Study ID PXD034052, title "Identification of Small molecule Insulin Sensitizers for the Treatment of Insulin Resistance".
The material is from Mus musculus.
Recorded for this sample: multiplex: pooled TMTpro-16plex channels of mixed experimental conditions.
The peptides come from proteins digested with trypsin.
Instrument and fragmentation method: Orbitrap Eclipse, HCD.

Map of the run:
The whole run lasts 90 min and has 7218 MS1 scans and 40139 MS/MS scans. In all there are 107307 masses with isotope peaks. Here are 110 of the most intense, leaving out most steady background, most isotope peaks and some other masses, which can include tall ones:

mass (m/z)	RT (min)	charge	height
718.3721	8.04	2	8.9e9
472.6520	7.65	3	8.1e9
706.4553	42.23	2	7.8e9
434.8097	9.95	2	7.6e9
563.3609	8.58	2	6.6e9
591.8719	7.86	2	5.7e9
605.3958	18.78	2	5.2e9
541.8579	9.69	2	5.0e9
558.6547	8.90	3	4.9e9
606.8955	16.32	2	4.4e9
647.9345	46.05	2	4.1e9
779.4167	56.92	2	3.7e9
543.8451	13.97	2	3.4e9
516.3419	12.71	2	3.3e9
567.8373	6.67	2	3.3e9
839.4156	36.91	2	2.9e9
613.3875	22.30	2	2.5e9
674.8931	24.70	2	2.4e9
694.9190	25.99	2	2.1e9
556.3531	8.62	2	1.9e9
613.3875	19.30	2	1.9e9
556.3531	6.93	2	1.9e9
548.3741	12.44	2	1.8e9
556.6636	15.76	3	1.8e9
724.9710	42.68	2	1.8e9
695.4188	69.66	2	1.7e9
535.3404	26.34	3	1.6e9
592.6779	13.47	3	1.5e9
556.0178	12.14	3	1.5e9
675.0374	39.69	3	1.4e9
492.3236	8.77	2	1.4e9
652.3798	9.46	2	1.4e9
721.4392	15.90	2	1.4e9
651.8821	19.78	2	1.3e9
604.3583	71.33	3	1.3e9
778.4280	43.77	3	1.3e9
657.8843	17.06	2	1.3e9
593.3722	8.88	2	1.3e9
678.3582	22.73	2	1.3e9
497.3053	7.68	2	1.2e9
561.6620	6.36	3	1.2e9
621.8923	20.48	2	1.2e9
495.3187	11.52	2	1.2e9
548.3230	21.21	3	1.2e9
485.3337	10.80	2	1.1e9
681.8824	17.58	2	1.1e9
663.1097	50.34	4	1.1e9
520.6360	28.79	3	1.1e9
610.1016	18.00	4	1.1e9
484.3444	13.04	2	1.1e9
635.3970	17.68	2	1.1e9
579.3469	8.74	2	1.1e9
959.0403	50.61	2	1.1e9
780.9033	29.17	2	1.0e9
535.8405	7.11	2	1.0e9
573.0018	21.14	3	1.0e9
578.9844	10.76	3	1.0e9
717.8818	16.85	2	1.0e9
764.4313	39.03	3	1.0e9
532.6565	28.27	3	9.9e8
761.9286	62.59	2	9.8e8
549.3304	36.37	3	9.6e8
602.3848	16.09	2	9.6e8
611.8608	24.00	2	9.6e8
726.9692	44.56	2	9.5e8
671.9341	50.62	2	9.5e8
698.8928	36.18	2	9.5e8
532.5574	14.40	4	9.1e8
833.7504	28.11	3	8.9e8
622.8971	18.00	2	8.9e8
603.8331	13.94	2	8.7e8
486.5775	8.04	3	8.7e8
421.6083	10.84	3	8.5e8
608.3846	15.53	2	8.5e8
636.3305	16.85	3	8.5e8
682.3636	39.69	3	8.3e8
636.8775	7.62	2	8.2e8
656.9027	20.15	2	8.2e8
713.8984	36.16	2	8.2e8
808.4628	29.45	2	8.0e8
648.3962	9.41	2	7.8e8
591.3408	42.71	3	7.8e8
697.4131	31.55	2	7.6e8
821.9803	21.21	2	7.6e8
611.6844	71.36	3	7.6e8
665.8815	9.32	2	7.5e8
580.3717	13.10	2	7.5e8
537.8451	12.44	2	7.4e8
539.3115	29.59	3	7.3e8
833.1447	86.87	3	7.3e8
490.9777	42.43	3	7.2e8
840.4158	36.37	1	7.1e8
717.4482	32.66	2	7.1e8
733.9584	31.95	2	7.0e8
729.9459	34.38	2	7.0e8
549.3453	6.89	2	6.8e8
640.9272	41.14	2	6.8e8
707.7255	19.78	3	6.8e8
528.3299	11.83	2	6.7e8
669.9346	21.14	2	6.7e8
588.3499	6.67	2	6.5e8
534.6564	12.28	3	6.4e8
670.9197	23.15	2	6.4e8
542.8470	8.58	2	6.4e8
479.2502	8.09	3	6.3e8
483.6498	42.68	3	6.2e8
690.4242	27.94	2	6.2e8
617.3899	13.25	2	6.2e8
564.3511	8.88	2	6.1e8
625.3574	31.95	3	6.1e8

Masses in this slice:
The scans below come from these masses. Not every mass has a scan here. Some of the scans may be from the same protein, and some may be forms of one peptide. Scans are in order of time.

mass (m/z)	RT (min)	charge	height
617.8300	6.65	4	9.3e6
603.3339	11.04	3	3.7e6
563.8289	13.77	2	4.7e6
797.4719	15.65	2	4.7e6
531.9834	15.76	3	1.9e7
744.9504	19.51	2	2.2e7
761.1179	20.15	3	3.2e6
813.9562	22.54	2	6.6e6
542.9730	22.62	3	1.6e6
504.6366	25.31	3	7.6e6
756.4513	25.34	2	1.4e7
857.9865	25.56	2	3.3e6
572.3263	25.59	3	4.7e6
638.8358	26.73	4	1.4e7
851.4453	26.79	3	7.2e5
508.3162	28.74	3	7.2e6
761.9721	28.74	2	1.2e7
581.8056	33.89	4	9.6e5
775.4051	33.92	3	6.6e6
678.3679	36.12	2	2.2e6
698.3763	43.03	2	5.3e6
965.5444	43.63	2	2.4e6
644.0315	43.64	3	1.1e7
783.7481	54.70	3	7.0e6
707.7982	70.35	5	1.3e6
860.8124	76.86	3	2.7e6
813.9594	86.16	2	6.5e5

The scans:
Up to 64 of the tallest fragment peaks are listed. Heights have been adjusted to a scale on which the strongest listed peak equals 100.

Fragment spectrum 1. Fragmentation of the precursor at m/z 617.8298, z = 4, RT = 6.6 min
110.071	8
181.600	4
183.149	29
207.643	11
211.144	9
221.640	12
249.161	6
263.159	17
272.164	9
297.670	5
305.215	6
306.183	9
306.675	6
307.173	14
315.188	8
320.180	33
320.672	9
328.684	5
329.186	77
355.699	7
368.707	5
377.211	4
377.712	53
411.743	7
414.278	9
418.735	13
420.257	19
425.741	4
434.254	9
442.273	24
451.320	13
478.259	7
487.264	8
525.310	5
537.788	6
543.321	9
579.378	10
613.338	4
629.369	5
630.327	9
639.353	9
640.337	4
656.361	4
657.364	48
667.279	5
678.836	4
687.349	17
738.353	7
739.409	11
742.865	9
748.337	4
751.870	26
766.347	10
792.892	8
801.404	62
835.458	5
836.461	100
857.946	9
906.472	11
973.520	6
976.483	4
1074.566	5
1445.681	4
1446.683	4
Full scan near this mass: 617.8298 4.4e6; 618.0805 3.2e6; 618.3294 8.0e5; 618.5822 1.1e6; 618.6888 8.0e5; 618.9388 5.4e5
Annotated peaks:
451.32	y1
579.38	y2
739.41	y3
836.46	y4
418.74	y4(2+)
973.52	y5
487.26	y5(2+)
1074.57	y6
537.79	y6(2+)
630.33	y8(2+)
687.35	y9(2+)
751.87	y10(2+)
801.40	y11(2+)
857.95	y12(2+)
906.47	y13(2+)
442.27	b1
221.64	b1(2+)
543.32	b2
272.16	b2(2+)
657.36	b3
329.19	b3(2+)
377.71	b4(2+)
434.25	b5(2+)
678.84	y9-17(2+)
742.87	y10-18(2+)
792.89	y11-17(2+)
525.31	b2-18
263.16	b2-18(2+)
639.35	b3-18
640.34	b3-17
320.18	b3-18(2+)
320.67	b3-17(2+)
368.71	b4-18(2+)
425.74	b5-17(2+)
414.28	a1
629.37	a3
183.15	int(PI-28)
211.14	int(PI)
110.07	Imm-H
305.22	whole tag
Putative peptide: [+304.2071]-HTNPIVENGQTHPC[+57.0215]QK[+304.2071], 0.99
Protein: Transportin-3 (Tnpo3, Q6P2B1)

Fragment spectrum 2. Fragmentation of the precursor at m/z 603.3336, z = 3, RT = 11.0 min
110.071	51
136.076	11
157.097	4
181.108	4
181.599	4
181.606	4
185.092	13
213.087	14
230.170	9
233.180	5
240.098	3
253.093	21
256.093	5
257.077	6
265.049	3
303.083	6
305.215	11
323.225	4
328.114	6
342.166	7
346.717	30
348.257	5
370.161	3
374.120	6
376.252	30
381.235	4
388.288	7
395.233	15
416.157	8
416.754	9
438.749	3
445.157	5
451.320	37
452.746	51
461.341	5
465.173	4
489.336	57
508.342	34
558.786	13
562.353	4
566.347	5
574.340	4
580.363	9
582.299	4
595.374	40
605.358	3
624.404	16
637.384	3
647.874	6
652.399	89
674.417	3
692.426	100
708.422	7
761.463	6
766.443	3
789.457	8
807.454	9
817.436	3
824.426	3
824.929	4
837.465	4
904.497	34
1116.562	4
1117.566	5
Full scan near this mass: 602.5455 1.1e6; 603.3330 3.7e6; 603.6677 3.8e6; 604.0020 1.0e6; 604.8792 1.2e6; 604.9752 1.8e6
Annotated peaks:
451.32	y1
508.34	y2
595.37	y3
692.43	y4
346.72	y4(2+)
807.45	y5
376.25	b1
489.34	b2
652.40	b3
789.46	b4
395.23	b4(2+)
452.75	b5(2+)
1116.56	b7
558.79	b7(2+)
674.42	y4-18
348.26	a1
461.34	a2
624.40	a3
761.46	a4
904.50	p(2+)
157.10	int(PS-28)
185.09	int(PS)
213.09	int(DP)
253.09	int(HD)
328.11	int(DPD)
416.16	int(YHD)
465.17	int(HDPD)
110.07	Imm-H
136.08	Imm-Y
305.22	whole tag
1117.57	b7 13C
Putative peptide: [+304.2071]-ALYHDPDPSGK[+304.2071], 0.99
Protein: Transportin-3 (Tnpo3, Q6P2B1)

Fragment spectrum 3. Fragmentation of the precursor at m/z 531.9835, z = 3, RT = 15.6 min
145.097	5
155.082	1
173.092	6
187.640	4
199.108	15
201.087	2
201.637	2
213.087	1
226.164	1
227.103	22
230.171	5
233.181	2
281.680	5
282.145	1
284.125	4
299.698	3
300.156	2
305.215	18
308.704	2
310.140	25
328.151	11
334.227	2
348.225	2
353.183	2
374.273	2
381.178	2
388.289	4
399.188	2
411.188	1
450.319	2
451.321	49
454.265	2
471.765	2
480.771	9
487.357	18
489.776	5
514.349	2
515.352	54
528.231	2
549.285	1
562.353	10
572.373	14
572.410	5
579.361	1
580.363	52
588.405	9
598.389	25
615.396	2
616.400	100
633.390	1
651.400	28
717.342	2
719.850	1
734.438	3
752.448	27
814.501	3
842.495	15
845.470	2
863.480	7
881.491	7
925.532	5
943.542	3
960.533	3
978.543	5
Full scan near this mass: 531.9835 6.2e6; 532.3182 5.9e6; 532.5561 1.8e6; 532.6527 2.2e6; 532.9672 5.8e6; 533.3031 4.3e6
Annotated peaks:
451.32	y1
226.16	y1(2+)
580.36	y2
651.40	y3
752.45	y4
881.49	y5
978.54	y6
489.78	y6(2+)
515.35	b2
616.40	b3
842.50	b5
943.54	b6
562.35	y2-18
281.68	y2-18(2+)
633.39	y3-18
734.44	y4-18
863.48	y5-18
960.53	y6-18
480.77	y6-18(2+)
598.39	b3-18
925.53	b6-18
374.27	a1
487.36	a2
588.41	a3
814.50	a5
145.10	int(TA-28)
155.08	int(TA-18)
173.09	int(TA)
199.11	int(TP)
201.09	int(AE)
227.10	int(PE)
310.14	int(TPE-18)
328.15	int(TPE)
399.19	int(PETA)
528.23	int(PETAE)
305.22	whole tag
Putative peptide: [+304.2071]-PITPETAEK[+304.2071], 0.99
Protein: Cell division control protein 42 homolog (Cdc42, P60766)

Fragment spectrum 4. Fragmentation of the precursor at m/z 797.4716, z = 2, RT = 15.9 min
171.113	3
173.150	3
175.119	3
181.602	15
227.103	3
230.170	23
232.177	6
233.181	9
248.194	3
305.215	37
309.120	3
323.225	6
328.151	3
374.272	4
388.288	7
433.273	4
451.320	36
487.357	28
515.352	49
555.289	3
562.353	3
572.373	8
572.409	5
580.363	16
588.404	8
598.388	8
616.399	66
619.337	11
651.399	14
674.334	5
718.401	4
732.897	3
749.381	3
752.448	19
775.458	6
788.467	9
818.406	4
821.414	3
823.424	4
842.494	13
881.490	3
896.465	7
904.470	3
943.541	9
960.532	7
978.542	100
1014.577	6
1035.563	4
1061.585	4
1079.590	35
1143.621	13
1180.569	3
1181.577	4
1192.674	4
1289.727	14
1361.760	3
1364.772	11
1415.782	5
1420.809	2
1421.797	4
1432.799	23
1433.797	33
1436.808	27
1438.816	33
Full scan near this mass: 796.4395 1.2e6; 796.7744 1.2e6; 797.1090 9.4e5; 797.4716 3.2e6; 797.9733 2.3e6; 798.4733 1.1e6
Same neutral mass as scan 3, at another charge and at about the same time. The peaks in common include that scan's b5, b6, y1, y2, y3, y4, y5 and y6.
Annotated peaks:
451.32	y1
580.36	y2
651.40	y3
752.45	y4
881.49	y5
978.54	y6
1079.59	y7
1192.67	y8
515.35	b2
616.40	b3
842.49	b5
943.54	b6
1014.58	b7
1143.62	b8
562.35	y2-18
960.53	y6-18
1061.59	y7-18
598.39	b3-18
374.27	a1
487.36	a2
588.40	a3
788.47	p-18(2+)
227.10	int(PE)
328.15	int(TPE)
305.22	whole tag
Putative peptide: [+304.2071]-PITPETAEK[+304.2071], 0.99
Protein: Cell division control protein 42 homolog (Cdc42, P60766)

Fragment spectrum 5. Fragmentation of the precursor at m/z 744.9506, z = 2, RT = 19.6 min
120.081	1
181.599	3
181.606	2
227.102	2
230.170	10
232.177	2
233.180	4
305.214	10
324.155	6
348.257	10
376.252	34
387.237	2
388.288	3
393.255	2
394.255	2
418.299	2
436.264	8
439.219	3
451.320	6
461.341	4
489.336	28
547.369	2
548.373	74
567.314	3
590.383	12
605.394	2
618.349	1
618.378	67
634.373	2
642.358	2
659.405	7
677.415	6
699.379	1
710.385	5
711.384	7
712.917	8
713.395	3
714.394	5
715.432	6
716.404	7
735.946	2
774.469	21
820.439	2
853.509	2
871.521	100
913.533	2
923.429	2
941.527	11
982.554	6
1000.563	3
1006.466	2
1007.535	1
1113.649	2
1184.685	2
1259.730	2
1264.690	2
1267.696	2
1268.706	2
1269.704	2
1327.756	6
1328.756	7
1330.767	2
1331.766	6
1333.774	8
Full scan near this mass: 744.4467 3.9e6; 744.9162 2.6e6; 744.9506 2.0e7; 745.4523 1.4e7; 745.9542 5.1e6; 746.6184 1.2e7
Annotated peaks:
451.32	y1
548.37	y2
677.42	y3
774.47	y4
871.52	y5
436.26	y5(2+)
1000.56	y6
1113.65	y7
376.25	b1
489.34	b2
618.38	b3
715.43	b4
941.53	b6
659.41	y3-18
853.51	y5-18
982.55	y6-18
348.26	a1
461.34	a2
590.38	a3
913.53	a6
735.95	p-18(2+)
227.10	int(EP)
324.16	int(EPP)
305.21	whole tag
Putative peptide: [+304.2071]-ALEPPEPK[+304.2071], 0.99
Protein: Cell division control protein 42 homolog (Cdc42, P60766)

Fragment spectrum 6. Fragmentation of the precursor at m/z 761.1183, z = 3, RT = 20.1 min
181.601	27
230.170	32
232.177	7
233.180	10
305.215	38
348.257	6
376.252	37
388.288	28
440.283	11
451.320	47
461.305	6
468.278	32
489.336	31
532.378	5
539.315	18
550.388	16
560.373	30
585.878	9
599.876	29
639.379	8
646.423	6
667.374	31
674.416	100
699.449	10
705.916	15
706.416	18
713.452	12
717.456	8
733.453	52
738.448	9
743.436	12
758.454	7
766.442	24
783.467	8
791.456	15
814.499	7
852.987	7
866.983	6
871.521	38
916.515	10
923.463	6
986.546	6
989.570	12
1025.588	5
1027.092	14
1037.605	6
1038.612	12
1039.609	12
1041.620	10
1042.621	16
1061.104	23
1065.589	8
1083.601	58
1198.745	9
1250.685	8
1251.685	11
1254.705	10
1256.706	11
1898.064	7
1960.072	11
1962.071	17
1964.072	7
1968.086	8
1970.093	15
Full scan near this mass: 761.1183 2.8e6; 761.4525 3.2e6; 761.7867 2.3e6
Annotated peaks:
451.32	y1
550.39	y2
713.45	y3
814.50	y4
871.52	y5
986.55	y6
1083.60	y7
758.45	y8(2+)
468.28	b1
539.32	b2
667.37	b3
766.44	b4
1198.75	b5
599.88	b5(2+)
705.92	b7(2+)
532.38	y2-18
1065.59	y7-18
440.28	a1
639.38	a3
738.45	a4
305.22	whole tag
706.42	b7(2+) 13C
Putative peptide: [+304.2071]-YAQVK[+304.2071]PDGTYVK[+304.2071], 0.99
Protein: Peroxisomal acyl-coenzyme A oxidase 1 (Acox1, Q9R0H0)

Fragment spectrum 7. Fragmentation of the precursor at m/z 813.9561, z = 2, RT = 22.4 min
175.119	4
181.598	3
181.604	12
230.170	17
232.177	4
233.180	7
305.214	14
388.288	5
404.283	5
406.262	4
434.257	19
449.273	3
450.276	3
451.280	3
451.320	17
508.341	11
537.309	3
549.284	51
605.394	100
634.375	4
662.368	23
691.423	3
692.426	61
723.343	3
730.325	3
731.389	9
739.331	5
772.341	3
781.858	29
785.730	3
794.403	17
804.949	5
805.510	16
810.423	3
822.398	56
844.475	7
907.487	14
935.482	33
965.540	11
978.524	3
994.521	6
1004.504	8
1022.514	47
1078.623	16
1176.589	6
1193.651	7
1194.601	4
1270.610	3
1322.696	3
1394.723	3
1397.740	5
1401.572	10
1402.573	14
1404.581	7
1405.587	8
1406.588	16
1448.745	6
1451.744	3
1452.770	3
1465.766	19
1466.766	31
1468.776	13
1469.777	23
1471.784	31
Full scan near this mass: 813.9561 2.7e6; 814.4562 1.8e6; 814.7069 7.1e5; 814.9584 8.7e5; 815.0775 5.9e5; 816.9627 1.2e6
Annotated peaks:
451.32	y1
508.34	y2
605.39	y3
692.43	y4
805.51	y5
965.54	y6
1078.62	y7
1193.65	y8
434.26	b1
549.28	b2
662.37	b3
822.40	b4
935.48	b5
1022.51	b6
1176.59	b8
1004.50	b6-18
406.26	a1
634.38	a3
794.40	a4
907.49	a5
994.52	a6
804.95	p-18(2+)
305.21	whole tag
Putative peptide: [+304.2071]-EDLC[+57.0215]ISPGK[+304.2071], 0.99
Protein: Exosome complex component RRP43 (Exosc8, Q9D753)

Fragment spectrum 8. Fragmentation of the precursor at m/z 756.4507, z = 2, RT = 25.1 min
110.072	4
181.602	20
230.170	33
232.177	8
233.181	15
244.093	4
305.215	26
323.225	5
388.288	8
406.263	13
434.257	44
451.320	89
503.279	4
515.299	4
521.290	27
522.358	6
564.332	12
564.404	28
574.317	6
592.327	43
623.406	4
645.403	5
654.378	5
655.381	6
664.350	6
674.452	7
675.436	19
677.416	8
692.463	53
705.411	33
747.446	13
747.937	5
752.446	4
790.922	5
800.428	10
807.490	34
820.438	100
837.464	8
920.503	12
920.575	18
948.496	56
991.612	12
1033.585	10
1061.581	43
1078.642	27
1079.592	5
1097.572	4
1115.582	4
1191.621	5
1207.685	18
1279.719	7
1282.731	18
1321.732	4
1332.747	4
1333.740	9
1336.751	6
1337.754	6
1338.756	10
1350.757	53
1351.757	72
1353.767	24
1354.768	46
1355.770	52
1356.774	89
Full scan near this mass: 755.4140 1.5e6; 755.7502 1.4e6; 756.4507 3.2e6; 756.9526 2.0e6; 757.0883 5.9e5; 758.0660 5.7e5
Annotated peaks:
451.32	y1
564.40	y2
692.46	y3
807.49	y4
920.58	y5
991.61	y6
1078.64	y7
434.26	b1
521.29	b2
592.33	b3
705.41	b4
820.44	b5
948.50	b6
1061.58	b7
674.45	y3-18
675.44	y3-17
503.28	b2-18
574.32	b3-18
406.26	a1
564.33	a3
677.42	a4
920.50	a6
1033.59	a7
747.45	p-18(2+)
747.94	p-17(2+)
244.09	int(DQ)
305.22	whole tag
Putative peptide: [+304.2071]-ESALDQLK[+304.2071], 0.99
Protein: Transaldolase (Taldo1, Q93092)

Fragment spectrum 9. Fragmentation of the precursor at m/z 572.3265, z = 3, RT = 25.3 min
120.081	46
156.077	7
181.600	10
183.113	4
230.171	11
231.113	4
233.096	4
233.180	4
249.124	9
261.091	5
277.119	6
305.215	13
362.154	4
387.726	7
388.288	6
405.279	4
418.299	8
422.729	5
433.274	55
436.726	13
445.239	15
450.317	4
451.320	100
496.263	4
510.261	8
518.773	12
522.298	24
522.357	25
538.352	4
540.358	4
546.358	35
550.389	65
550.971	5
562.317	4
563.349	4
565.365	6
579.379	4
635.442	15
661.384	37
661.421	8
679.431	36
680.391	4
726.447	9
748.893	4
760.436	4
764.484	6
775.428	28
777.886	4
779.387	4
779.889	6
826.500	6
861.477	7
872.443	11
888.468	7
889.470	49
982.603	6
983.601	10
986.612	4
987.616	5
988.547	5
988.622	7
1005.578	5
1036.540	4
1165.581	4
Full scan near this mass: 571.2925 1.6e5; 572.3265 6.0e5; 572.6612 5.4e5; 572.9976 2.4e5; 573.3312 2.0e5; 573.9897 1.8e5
Annotated peaks:
451.32	y1
550.39	y2
679.43	y3
826.50	y4
433.27	b1
546.36	b2
661.38	b3
775.43	b4
889.47	b5
1036.54	b6
1165.58	b7
661.42	y3-18
872.44	b5-17
405.28	a1
861.48	a5
249.12	int(FE-28)
277.12	int(FE)
120.08	Imm-F
305.22	whole tag
Putative peptide: [+304.2071]-QLDNNFEVK[+304.2071], 0.99
Protein: Pre-mRNA-processing factor 19 (Prpf19, Q99KP6)

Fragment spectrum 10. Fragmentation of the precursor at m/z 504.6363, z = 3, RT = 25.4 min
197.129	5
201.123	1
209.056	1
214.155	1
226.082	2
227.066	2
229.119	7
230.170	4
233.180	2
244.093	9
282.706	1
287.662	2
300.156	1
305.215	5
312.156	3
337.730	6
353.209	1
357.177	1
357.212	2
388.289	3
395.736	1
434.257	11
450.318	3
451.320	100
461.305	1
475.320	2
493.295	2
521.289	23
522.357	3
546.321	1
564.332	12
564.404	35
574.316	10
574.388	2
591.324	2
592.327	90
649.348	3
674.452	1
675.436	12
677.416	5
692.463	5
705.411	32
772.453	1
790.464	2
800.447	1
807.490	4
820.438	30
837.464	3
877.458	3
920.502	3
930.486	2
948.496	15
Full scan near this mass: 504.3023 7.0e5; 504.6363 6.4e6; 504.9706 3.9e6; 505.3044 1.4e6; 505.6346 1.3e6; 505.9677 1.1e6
Same neutral mass as scan 8, in a different charge state and at about the same time. Shared peaks include that scan's b3, b4, b5, b6, y1, y2, y3 and y4.
Annotated peaks:
451.32	y1
564.40	y2
282.71	y2(2+)
692.46	y3
807.49	y4
434.26	b1
521.29	b2
592.33	b3
705.41	b4
820.44	b5
948.50	b6
674.45	y3-18
675.44	y3-17
790.46	y4-17
395.74	y4-17(2+)
574.32	b3-18
930.49	b6-18
493.30	a2
564.33	a3
677.42	a4
920.50	a6
201.12	int(LD-28)
229.12	int(LD)
244.09	int(DQ)
300.16	int(ALD)
357.18	int(LDQ)
305.22	whole tag
Putative peptide: [+304.2071]-ESALDQLK[+304.2071], 0.99
Protein: Transaldolase (Taldo1, Q93092)

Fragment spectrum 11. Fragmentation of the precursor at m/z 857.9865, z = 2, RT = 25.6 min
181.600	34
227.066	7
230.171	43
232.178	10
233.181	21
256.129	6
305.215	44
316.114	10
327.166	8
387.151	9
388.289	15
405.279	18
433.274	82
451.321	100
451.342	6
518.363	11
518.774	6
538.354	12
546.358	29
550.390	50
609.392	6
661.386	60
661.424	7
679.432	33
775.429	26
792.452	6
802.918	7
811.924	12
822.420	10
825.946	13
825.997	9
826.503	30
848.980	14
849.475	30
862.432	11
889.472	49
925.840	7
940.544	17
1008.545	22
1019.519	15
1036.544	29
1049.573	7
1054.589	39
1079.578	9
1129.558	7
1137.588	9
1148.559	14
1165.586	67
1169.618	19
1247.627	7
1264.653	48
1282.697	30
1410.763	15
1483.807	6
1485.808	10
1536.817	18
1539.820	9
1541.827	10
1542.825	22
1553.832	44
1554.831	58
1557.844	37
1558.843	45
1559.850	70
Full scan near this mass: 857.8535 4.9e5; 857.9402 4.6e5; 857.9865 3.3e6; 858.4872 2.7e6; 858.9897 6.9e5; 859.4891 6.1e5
Same neutral mass as scan 9, at another charge and at about the same time. Shared peaks include that scan's b4, b5, b6, b7, y1, y2, y3 and y4.
Annotated peaks:
451.32	y1
550.39	y2
679.43	y3
826.50	y4
940.54	y5
1054.59	y6
1169.62	y7
1282.70	y8
433.27	b1
546.36	b2
661.39	b3
775.43	b4
889.47	b5
1036.54	b6
1165.59	b7
1264.65	b8
661.42	y3-18
1019.52	b6-17
1148.56	b7-17
1247.63	b8-17
405.28	a1
518.36	a2
1008.55	a6
1137.59	a7
848.98	p-18(2+)
849.48	p-17(2+)
305.22	whole tag
Putative peptide: [+304.2071]-QLDNNFEVK[+304.2071], 0.99
Protein: Pre-mRNA-processing factor 19 (Prpf19, Q99KP6)

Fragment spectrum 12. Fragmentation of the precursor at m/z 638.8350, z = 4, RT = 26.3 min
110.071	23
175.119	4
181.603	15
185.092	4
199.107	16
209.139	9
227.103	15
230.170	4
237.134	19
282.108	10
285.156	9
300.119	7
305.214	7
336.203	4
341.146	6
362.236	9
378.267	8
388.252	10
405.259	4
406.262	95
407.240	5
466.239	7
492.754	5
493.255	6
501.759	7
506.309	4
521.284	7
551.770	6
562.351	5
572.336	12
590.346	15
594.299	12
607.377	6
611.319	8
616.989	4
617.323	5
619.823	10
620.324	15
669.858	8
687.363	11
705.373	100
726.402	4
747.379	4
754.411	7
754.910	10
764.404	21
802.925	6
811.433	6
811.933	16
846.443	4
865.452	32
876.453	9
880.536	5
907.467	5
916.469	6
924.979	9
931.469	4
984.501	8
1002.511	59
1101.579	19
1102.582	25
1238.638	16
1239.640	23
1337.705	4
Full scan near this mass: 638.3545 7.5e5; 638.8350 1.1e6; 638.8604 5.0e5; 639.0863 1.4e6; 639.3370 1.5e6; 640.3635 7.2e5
Annotated peaks:
175.12	y1
466.24	y4
594.30	y5
764.40	y7
865.45	y8
1002.51	y9
501.76	y9(2+)
1101.58	y10
1238.64	y11
619.82	y11(2+)
1337.71	y12
754.41	y14(2+)
811.43	y15(2+)
406.26	b1
590.35	b3
705.37	b4
931.47	b6
747.38	y7-17
984.50	y9-18
492.75	y9-18(2+)
802.93	y15-17(2+)
572.34	b3-18
687.36	b4-18
378.27	a1
562.35	a3
185.09	int(PS)
199.11	int(PE-28)
209.14	int(VH-28)
227.10	int(PE)
237.13	int(VH)
282.11	int(PSD-18)
285.16	int(NGL)
300.12	int(PSD)
336.20	int(VHV)
341.15	int(PEN)
407.24	int(GLVH)
110.07	Imm-H
305.21	whole tag
493.26	y9-18(2+) 13C
620.32	y11(2+) 13C
754.91	y14(2+) 13C
1102.58	y10 13C
1239.64	y11 13C
Putative peptide: [+304.2071]-TPSDPENGLVHVHTGIQFGSR, 0.99
Protein: Complement component receptor 1-like protein (Cr1l, Q64735)

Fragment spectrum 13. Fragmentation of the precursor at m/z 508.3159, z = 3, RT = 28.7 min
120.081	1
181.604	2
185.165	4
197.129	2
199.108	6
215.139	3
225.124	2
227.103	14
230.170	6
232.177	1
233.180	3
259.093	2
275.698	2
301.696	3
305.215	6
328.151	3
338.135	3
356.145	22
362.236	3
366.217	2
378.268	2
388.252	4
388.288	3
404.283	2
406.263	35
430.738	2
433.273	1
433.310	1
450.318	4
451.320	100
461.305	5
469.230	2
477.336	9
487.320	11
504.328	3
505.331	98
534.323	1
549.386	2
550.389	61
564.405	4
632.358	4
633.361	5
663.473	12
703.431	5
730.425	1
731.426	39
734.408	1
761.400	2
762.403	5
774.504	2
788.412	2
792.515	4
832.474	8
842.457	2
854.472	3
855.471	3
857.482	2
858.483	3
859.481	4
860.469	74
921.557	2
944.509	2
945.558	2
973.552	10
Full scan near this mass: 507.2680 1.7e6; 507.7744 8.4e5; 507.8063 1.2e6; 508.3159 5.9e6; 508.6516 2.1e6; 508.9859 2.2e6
Annotated peaks:
451.32	y1
550.39	y2
275.70	y2(2+)
663.47	y3
792.52	y4
921.56	y5
406.26	b1
505.33	b2
731.43	b4
860.47	b5
973.55	b6
433.31	y1-18
774.50	y4-18
388.25	y4-17(2+)
487.32	b2-18
842.46	b5-18
378.27	a1
477.34	a2
703.43	a4
832.47	a5
945.56	a6
197.13	int(VP)
199.11	int(PE-28)
227.10	int(PE)
259.09	int(EE)
338.14	int(PEE-18)
356.15	int(PEE)
469.23	int(PEEL)
305.22	whole tag
Putative peptide: [+304.2071]-TVPEELVK[+304.2071], 0.99
Protein: Pre-mRNA-processing factor 19 (Prpf19, Q99KP6)

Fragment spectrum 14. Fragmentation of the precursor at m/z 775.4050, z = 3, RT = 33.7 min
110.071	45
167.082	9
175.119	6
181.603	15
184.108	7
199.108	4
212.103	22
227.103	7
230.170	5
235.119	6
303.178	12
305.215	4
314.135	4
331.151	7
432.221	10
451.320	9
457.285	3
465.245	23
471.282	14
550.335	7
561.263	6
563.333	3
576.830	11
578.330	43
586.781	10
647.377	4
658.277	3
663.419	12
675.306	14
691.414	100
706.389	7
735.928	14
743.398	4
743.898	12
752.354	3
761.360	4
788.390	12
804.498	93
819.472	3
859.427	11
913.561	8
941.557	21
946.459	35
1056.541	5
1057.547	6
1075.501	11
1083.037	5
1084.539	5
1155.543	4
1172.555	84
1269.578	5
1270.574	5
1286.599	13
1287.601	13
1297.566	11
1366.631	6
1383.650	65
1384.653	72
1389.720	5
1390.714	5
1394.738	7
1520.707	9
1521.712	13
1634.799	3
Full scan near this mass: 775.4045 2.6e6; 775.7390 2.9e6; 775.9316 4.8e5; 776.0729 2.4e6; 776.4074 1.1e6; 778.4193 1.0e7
Annotated peaks:
175.12	y1
303.18	y3
432.22	y4
561.26	y5
675.31	y6
788.39	y7
859.43	y8
946.46	y9
1075.50	y10
1172.56	y11
586.78	y11(2+)
1286.60	y12
1383.65	y13
1520.71	y14
465.25	b1
578.33	b2
691.41	b3
804.50	b4
941.56	b5
471.28	b5(2+)
576.83	b7(2+)
658.28	y6-17
1269.58	y12-17
1366.63	y13-17
550.34	a2
663.42	a3
913.56	a5
184.11	int(PN-28)
199.11	int(PE-28)
212.10	int(PN)
227.10	int(PE)
235.12	int(HP)
314.14	int(PES)
110.07	Imm-H
305.22	whole tag
1270.57	y12-17 13C
1287.60	y12 13C
1384.65	y13 13C
1521.71	y14 13C
Putative peptide: [+304.2071]-C[+57.0215]LLIHPNPESALNEEAGR, 0.99
Protein: Ubiquitin-conjugating enzyme E2 S (Ube2s, Q921J4)

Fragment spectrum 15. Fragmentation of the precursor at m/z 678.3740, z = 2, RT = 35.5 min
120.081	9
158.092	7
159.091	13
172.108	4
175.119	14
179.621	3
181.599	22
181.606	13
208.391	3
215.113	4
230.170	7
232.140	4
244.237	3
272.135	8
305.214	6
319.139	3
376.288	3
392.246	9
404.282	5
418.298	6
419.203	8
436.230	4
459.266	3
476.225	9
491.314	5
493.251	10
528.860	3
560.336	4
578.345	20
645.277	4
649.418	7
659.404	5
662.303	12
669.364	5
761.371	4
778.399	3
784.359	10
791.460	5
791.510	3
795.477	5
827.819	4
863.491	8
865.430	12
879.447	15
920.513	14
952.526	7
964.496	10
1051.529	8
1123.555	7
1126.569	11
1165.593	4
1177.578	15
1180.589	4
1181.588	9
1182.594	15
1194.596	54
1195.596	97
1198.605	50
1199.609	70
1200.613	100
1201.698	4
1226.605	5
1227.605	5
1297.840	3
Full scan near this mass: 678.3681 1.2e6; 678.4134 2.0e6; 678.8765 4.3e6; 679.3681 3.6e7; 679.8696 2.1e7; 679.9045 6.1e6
Annotated peaks:
175.12	y1
232.14	y2
436.23	y4
493.25	y5
778.40	y7
865.43	y8
964.50	y9
392.25	b1
491.31	b2
578.35	b3
863.49	b5
920.51	b6
158.09	y1-17
215.11	y2-17
272.14	y3-17
419.20	y4-17
476.23	y5-17
662.30	y6-17
761.37	y7-17
560.34	b3-18
659.40	b4-18
669.36	p-18(2+)
319.14	int(GFGG)
120.08	Imm-F
159.09	Imm-W
305.21	whole tag
Putative peptide: [+304.2071]-SVSVWGFGGR, 0.99
Protein: Queuine tRNA-ribosyltransferase accessory subunit 2 (Qtrt2, B8ZXI1)

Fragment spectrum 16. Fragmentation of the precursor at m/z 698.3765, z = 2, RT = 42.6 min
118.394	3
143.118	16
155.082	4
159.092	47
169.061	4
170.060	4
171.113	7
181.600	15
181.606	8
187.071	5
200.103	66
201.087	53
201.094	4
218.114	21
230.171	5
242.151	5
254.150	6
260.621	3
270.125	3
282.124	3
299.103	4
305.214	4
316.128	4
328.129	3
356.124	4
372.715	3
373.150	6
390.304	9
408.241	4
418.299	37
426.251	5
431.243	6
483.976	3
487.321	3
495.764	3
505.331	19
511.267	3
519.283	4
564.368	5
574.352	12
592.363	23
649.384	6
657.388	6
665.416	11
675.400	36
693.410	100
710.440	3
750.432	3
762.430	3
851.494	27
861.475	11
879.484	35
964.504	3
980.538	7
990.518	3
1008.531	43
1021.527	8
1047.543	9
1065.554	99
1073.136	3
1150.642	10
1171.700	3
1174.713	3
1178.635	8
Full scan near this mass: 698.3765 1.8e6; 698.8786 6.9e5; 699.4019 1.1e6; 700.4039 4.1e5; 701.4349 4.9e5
Annotated peaks:
218.11	y2
418.30	b1
505.33	b2
592.36	b3
693.41	b4
879.48	b5
1008.53	b6
1065.55	b7
1178.64	b8
200.10	y2-18
201.09	y2-17
487.32	b2-18
574.35	b3-18
675.40	b4-18
861.48	b5-18
990.52	b6-18
1047.54	b7-18
390.30	a1
564.37	a3
665.42	a4
851.49	a5
980.54	a6
1150.64	a8
143.12	int(GI-28)
169.06	int(EG-18)
171.11	int(GI)
187.07	int(EG)
242.15	int(IQ)
316.13	int(WE)
373.15	int(WEG)
159.09	Imm-W
305.21	whole tag
Putative peptide: [+304.2071]-LSSTWEGIQA, 0.99
Protein: Transaldolase (Taldo1, Q93092)

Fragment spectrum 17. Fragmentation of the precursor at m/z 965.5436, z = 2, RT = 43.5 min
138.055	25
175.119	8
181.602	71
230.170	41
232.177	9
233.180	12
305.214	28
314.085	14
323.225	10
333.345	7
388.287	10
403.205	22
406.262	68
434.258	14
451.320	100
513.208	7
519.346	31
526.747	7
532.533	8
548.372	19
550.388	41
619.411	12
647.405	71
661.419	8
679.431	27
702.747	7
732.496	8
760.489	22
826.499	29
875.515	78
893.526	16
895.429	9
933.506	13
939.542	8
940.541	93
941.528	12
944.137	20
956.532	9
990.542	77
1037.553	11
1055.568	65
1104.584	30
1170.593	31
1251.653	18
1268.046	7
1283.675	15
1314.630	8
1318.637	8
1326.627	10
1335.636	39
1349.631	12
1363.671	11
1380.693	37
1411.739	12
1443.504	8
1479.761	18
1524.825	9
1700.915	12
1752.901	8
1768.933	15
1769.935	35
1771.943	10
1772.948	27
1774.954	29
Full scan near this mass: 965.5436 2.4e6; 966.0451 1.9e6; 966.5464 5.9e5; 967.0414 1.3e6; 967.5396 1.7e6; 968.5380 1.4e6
Relative to scan 11, this peptide measures about 215.11 Da heavier. Recurring here: scan 11's y1, y2, y3, y4 and y5. Moved by the same mass: that scan's b4 to 990.54 (b6 here), b5 to 1104.58 (b7 here), b6 to 1251.65 (b8 here), b7 to 1380.69 (b9 here), b8 to 1479.76 (b10 here).
Annotated peaks:
451.32	y1
550.39	y2
679.43	y3
826.50	y4
940.54	y5
1055.57	y6
1170.59	y7
1283.68	y8
1411.74	y9
1524.83	y10
406.26	b1
519.35	b2
647.41	b3
760.49	b4
875.52	b5
990.54	b6
1104.58	b7
1251.65	b8
1380.69	b9
1479.76	b10
661.42	y3-18
1037.55	y6-18
1363.67	b9-17
619.41	a3
732.50	a4
956.53	p-18(2+)
305.21	whole tag
Putative peptide: [+304.2071]-TLQLDN[+0.9840]NFEVK[+304.2071], 0.98
Protein: Pre-mRNA-processing factor 19 (Prpf19, Q99KP6)

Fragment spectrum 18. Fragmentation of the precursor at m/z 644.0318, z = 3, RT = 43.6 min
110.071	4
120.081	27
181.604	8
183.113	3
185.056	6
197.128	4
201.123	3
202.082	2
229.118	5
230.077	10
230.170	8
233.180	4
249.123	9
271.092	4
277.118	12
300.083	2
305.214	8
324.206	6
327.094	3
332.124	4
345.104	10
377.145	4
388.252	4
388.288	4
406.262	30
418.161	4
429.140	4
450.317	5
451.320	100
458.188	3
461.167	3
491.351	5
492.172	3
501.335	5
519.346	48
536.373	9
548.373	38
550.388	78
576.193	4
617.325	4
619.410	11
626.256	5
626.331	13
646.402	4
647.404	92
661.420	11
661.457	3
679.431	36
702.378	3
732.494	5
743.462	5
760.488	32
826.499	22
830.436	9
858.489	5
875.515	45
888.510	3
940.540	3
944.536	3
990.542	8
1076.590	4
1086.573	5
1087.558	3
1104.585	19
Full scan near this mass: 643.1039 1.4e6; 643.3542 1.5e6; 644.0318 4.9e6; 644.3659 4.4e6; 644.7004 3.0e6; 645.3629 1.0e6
Same neutral mass as scan 17, at another charge and at about the same time. Shared peaks include that scan's b5, b6, b7, y1, y2, y3, y4 and y5.
Annotated peaks:
451.32	y1
550.39	y2
679.43	y3
826.50	y4
940.54	y5
406.26	b1
519.35	b2
647.40	b3
760.49	b4
875.52	b5
990.54	b6
1104.59	b7
661.42	y3-18
501.34	b2-18
743.46	b4-17
858.49	b5-17
1086.57	b7-18
1087.56	b7-17
491.35	a2
619.41	a3
732.49	a4
1076.59	a7
201.12	int(LD-28)
202.08	int(N[+0.9840]N-28)
229.12	int(LD)
230.08	int(N[+0.9840]N)
249.12	int(FE-28)
277.12	int(FE)
345.10	int(DN[+0.9840]N)
377.15	int(N[+0.9840]NF)
458.19	int(LDN[+0.9840]N)
492.17	int(DN[+0.9840]NF)
120.08	Imm-F
305.21	whole tag
Putative peptide: [+304.2071]-TLQLDN[+0.9840]NFEVK[+304.2071], 0.98
Protein: Pre-mRNA-processing factor 19 (Prpf19, Q99KP6)

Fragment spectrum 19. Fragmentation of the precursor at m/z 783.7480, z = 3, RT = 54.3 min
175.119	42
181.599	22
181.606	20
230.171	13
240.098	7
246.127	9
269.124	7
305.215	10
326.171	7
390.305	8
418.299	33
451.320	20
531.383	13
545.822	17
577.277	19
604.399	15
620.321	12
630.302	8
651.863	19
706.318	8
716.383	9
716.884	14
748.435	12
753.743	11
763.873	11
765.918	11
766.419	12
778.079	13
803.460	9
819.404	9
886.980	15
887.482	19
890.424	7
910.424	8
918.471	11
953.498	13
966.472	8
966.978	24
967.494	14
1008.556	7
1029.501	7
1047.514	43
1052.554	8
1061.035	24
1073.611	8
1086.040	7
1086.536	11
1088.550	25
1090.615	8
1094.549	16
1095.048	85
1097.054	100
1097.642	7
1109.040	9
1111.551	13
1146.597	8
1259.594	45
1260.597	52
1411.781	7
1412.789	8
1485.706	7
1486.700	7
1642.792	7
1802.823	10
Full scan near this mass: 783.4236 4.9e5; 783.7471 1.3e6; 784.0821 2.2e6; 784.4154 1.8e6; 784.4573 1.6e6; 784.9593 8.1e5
Annotated peaks:
175.12	y1
577.28	y4
706.32	y5
819.40	y6
918.47	y7
1047.51	y8
1259.59	y10
630.30	y10(2+)
966.47	y16(2+)
418.30	b1
531.38	b2
748.44	b4
545.82	b7(2+)
651.86	b9(2+)
716.38	b10(2+)
765.92	b11(2+)
886.98	b13(2+)
1029.50	y8-18
1485.71	y12-17
1073.61	b7-17
390.31	a1
305.22	whole tag
716.88	b10(2+) 13C
766.42	b11(2+) 13C
887.48	b13(2+) 13C
1260.60	y10 13C
1486.70	y12-17 13C
Putative peptide: [+304.2071]-LIC[+57.0215]GVSRPDEVLEC[+57.0215]IER, 0.99
Protein: Queuine tRNA-ribosyltransferase accessory subunit 2 (Qtrt2, B8ZXI1)

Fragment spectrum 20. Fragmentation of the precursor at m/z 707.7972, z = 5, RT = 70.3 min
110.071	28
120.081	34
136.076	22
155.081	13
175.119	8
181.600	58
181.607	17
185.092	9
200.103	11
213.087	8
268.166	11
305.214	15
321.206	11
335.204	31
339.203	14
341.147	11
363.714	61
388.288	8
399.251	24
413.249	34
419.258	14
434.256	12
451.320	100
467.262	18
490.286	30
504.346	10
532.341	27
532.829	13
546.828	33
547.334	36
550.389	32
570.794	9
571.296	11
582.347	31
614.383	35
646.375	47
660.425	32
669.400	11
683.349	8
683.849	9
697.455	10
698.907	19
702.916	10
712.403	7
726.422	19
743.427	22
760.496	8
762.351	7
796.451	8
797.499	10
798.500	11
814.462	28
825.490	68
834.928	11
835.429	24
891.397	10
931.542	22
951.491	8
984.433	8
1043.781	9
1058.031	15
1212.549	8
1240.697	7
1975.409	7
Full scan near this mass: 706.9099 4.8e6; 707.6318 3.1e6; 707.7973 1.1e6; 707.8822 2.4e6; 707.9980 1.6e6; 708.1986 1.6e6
Annotated peaks:
451.32	y1
614.38	y2
743.43	y3
814.46	y4
419.26	b1
532.34	b2
669.40	b3
335.20	b3(2+)
726.42	b4
363.71	b4(2+)
825.49	b5
413.25	b5(2+)
490.29	b7(2+)
546.83	b8(2+)
582.35	b9(2+)
646.38	b10(2+)
702.92	b11(2+)
796.45	y4-18
504.35	a2
797.50	a5
155.08	int(PG)
200.10	int(AQ)
268.17	int(PGI)
339.20	int(PGIA)
467.26	int(PGIAQ)
110.07	Imm-H
136.08	Imm-Y
305.21	whole tag
547.33	b8(2+) 13C
Putative peptide: [+304.2071]-NIHGVPGIAQLTLSSLAEHHEVLAEYK[+304.2071], 0.99
Protein: Queuine tRNA-ribosyltransferase accessory subunit 2 (Qtrt2, B8ZXI1)

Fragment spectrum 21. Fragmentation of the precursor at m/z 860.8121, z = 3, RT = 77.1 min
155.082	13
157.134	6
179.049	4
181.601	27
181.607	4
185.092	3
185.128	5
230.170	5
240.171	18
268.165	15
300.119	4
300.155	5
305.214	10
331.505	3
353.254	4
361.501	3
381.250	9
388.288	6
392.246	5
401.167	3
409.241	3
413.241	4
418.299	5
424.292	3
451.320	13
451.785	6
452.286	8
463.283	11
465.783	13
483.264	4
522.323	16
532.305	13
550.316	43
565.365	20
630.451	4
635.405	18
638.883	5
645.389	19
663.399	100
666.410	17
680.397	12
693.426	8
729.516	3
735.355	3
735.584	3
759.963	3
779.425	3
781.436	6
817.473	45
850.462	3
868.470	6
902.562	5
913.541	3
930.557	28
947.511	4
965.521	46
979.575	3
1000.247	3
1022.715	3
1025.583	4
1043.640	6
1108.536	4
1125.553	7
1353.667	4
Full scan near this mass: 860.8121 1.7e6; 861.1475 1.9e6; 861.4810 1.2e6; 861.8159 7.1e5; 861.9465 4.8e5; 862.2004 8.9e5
Annotated peaks:
451.32	y1
565.37	y2
666.41	y3
781.44	y4
868.47	y5
965.52	y6
483.26	y6(2+)
1125.55	y7
1353.67	y9
392.25	b1
463.28	b2
550.32	b3
663.40	b4
817.47	b6
930.56	b7
1043.64	b8
850.46	y5-18
947.51	y6-18
532.31	b3-18
645.39	b4-18
522.32	a3
635.41	a4
902.56	a7
155.08	int(PG)
157.13	int(LA-28)
185.09	int(PS)
185.13	int(LA)
268.17	int(IPG)
300.12	int(PSD)
300.16	int(ALD)
381.25	int(IPGI)
401.17	int(PSDT)
413.24	int(LALD)
452.29	int(PGILA)
305.21	whole tag
Putative peptide: [+304.2071]-SASIPGILALDLC[+57.0215]PSDTNK[+304.2071], 0.99
Protein: Pre-mRNA-processing factor 19 (Prpf19, Q99KP6)

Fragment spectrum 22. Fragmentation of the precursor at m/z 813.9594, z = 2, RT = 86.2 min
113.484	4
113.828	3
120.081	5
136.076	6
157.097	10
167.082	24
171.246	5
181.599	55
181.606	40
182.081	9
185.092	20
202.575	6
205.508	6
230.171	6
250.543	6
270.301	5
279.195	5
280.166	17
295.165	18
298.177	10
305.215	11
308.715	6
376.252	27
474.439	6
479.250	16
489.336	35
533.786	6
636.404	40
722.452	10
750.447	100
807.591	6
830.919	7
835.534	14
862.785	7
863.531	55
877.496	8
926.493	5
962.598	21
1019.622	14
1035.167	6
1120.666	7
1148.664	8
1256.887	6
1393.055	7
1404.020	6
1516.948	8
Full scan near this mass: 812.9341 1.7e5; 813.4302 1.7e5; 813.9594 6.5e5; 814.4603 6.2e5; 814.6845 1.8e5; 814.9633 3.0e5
Annotated peaks:
182.08	y1
295.17	y2
479.25	y4
376.25	b1
489.34	b2
636.40	b3
750.45	b4
863.53	b5
962.60	b6
1019.62	b7
1148.66	b8
722.45	a4
835.53	a5
1120.67	a8
157.10	int(VG)
167.08	int(PS-18)
185.09	int(PS)
280.17	int(PSL-18)
298.18	int(PSL)
120.08	Imm-F
136.08	Imm-Y
305.22	whole tag
Putative peptide: [+304.2071]-ALFNLVGEPSLY, 0.99
Protein: Complement component receptor 1-like protein (Cr1l, Q64735)

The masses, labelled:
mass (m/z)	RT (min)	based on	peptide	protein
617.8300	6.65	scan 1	[+304.2071]-HTNPIVENGQTHPC[+57.0215]QK[+304.2071]	Tnpo3
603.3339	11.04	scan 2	[+304.2071]-ALYHDPDPSGK[+304.2071]	Tnpo3
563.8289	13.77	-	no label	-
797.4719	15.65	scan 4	[+304.2071]-PITPETAEK[+304.2071]	Cdc42
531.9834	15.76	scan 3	[+304.2071]-PITPETAEK[+304.2071]	Cdc42
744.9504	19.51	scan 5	[+304.2071]-ALEPPEPK[+304.2071]	Cdc42
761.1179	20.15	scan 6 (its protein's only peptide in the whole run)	[+304.2071]-YAQVK[+304.2071]PDGTYVK[+304.2071]	Acox1 (rests on one peptide)
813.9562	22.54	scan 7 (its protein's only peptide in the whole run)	[+304.2071]-EDLC[+57.0215]ISPGK[+304.2071]	Exosc8 (rests on one peptide)
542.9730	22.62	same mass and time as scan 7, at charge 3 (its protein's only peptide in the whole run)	[+304.2071]-EDLC[+57.0215]ISPGK[+304.2071]	Exosc8 (rests on one peptide)
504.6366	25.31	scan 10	[+304.2071]-ESALDQLK[+304.2071]	Taldo1
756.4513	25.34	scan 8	[+304.2071]-ESALDQLK[+304.2071]	Taldo1
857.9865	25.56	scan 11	[+304.2071]-QLDNNFEVK[+304.2071]	Prpf19
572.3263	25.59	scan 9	[+304.2071]-QLDNNFEVK[+304.2071]	Prpf19
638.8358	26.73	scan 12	[+304.2071]-TPSDPENGLVHVHTGIQFGSR	Cr1l
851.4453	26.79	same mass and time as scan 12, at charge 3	[+304.2071]-TPSDPENGLVHVHTGIQFGSR	Cr1l
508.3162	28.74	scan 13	[+304.2071]-TVPEELVK[+304.2071]	Prpf19
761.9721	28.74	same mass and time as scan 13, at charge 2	[+304.2071]-TVPEELVK[+304.2071]	Prpf19
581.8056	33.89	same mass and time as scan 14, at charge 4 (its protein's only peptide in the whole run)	[+304.2071]-C[+57.0215]LLIHPNPESALNEEAGR	Ube2s (rests on one peptide)
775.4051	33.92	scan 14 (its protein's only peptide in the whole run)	[+304.2071]-C[+57.0215]LLIHPNPESALNEEAGR	Ube2s (rests on one peptide)
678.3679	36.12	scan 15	[+304.2071]-SVSVWGFGGR	Qtrt2
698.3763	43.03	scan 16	[+304.2071]-LSSTWEGIQA	Taldo1
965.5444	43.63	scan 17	[+304.2071]-TLQLDN[+0.9840]NFEVK[+304.2071]	Prpf19
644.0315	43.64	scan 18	[+304.2071]-TLQLDN[+0.9840]NFEVK[+304.2071]	Prpf19
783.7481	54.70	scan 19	[+304.2071]-LIC[+57.0215]GVSRPDEVLEC[+57.0215]IER	Qtrt2
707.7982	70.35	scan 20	[+304.2071]-NIHGVPGIAQLTLSSLAEHHEVLAEYK[+304.2071]	Qtrt2
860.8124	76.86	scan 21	[+304.2071]-SASIPGILALDLC[+57.0215]PSDTNK[+304.2071]	Prpf19
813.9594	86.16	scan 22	[+304.2071]-ALFNLVGEPSLY	Cr1l

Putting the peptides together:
- Scans 1 and 2: 2 peptides of Transportin-3 (Tnpo3, Q6P2B1). These scans cover residues 17-27 and 621-636 of its 923 residues.
- Scans 3, 4 and 5: 2 peptides of Cell division control protein 42 homolog (Cdc42, P60766). These scans cover residues 136-144 and 176-183 of its 191 residues.
- Scans 8, 10 and 16: 2 peptides of Transaldolase (Taldo1, Q93092). These scans cover residues 12-19 and 143-152 of its 337 residues.
- Scans 9, 11, 13, 17, 18 and 21: 4 peptides of Pre-mRNA-processing factor 19 (Prpf19, Q99KP6). These scans cover residues 193-200, 218-236 and 429-439 of its 504 residues.
- Scans 12 and 22: 2 peptides of Complement component receptor 1-like protein (Cr1l, Q64735). These scans cover residues 148-168 and 245-256 of its 483 residues.
- Scans 15, 19 and 20: 3 peptides of Queuine tRNA-ribosyltransferase accessory subunit 2 (Qtrt2, B8ZXI1). These scans cover residues 52-78, 112-121 and 250-266 of its 415 residues.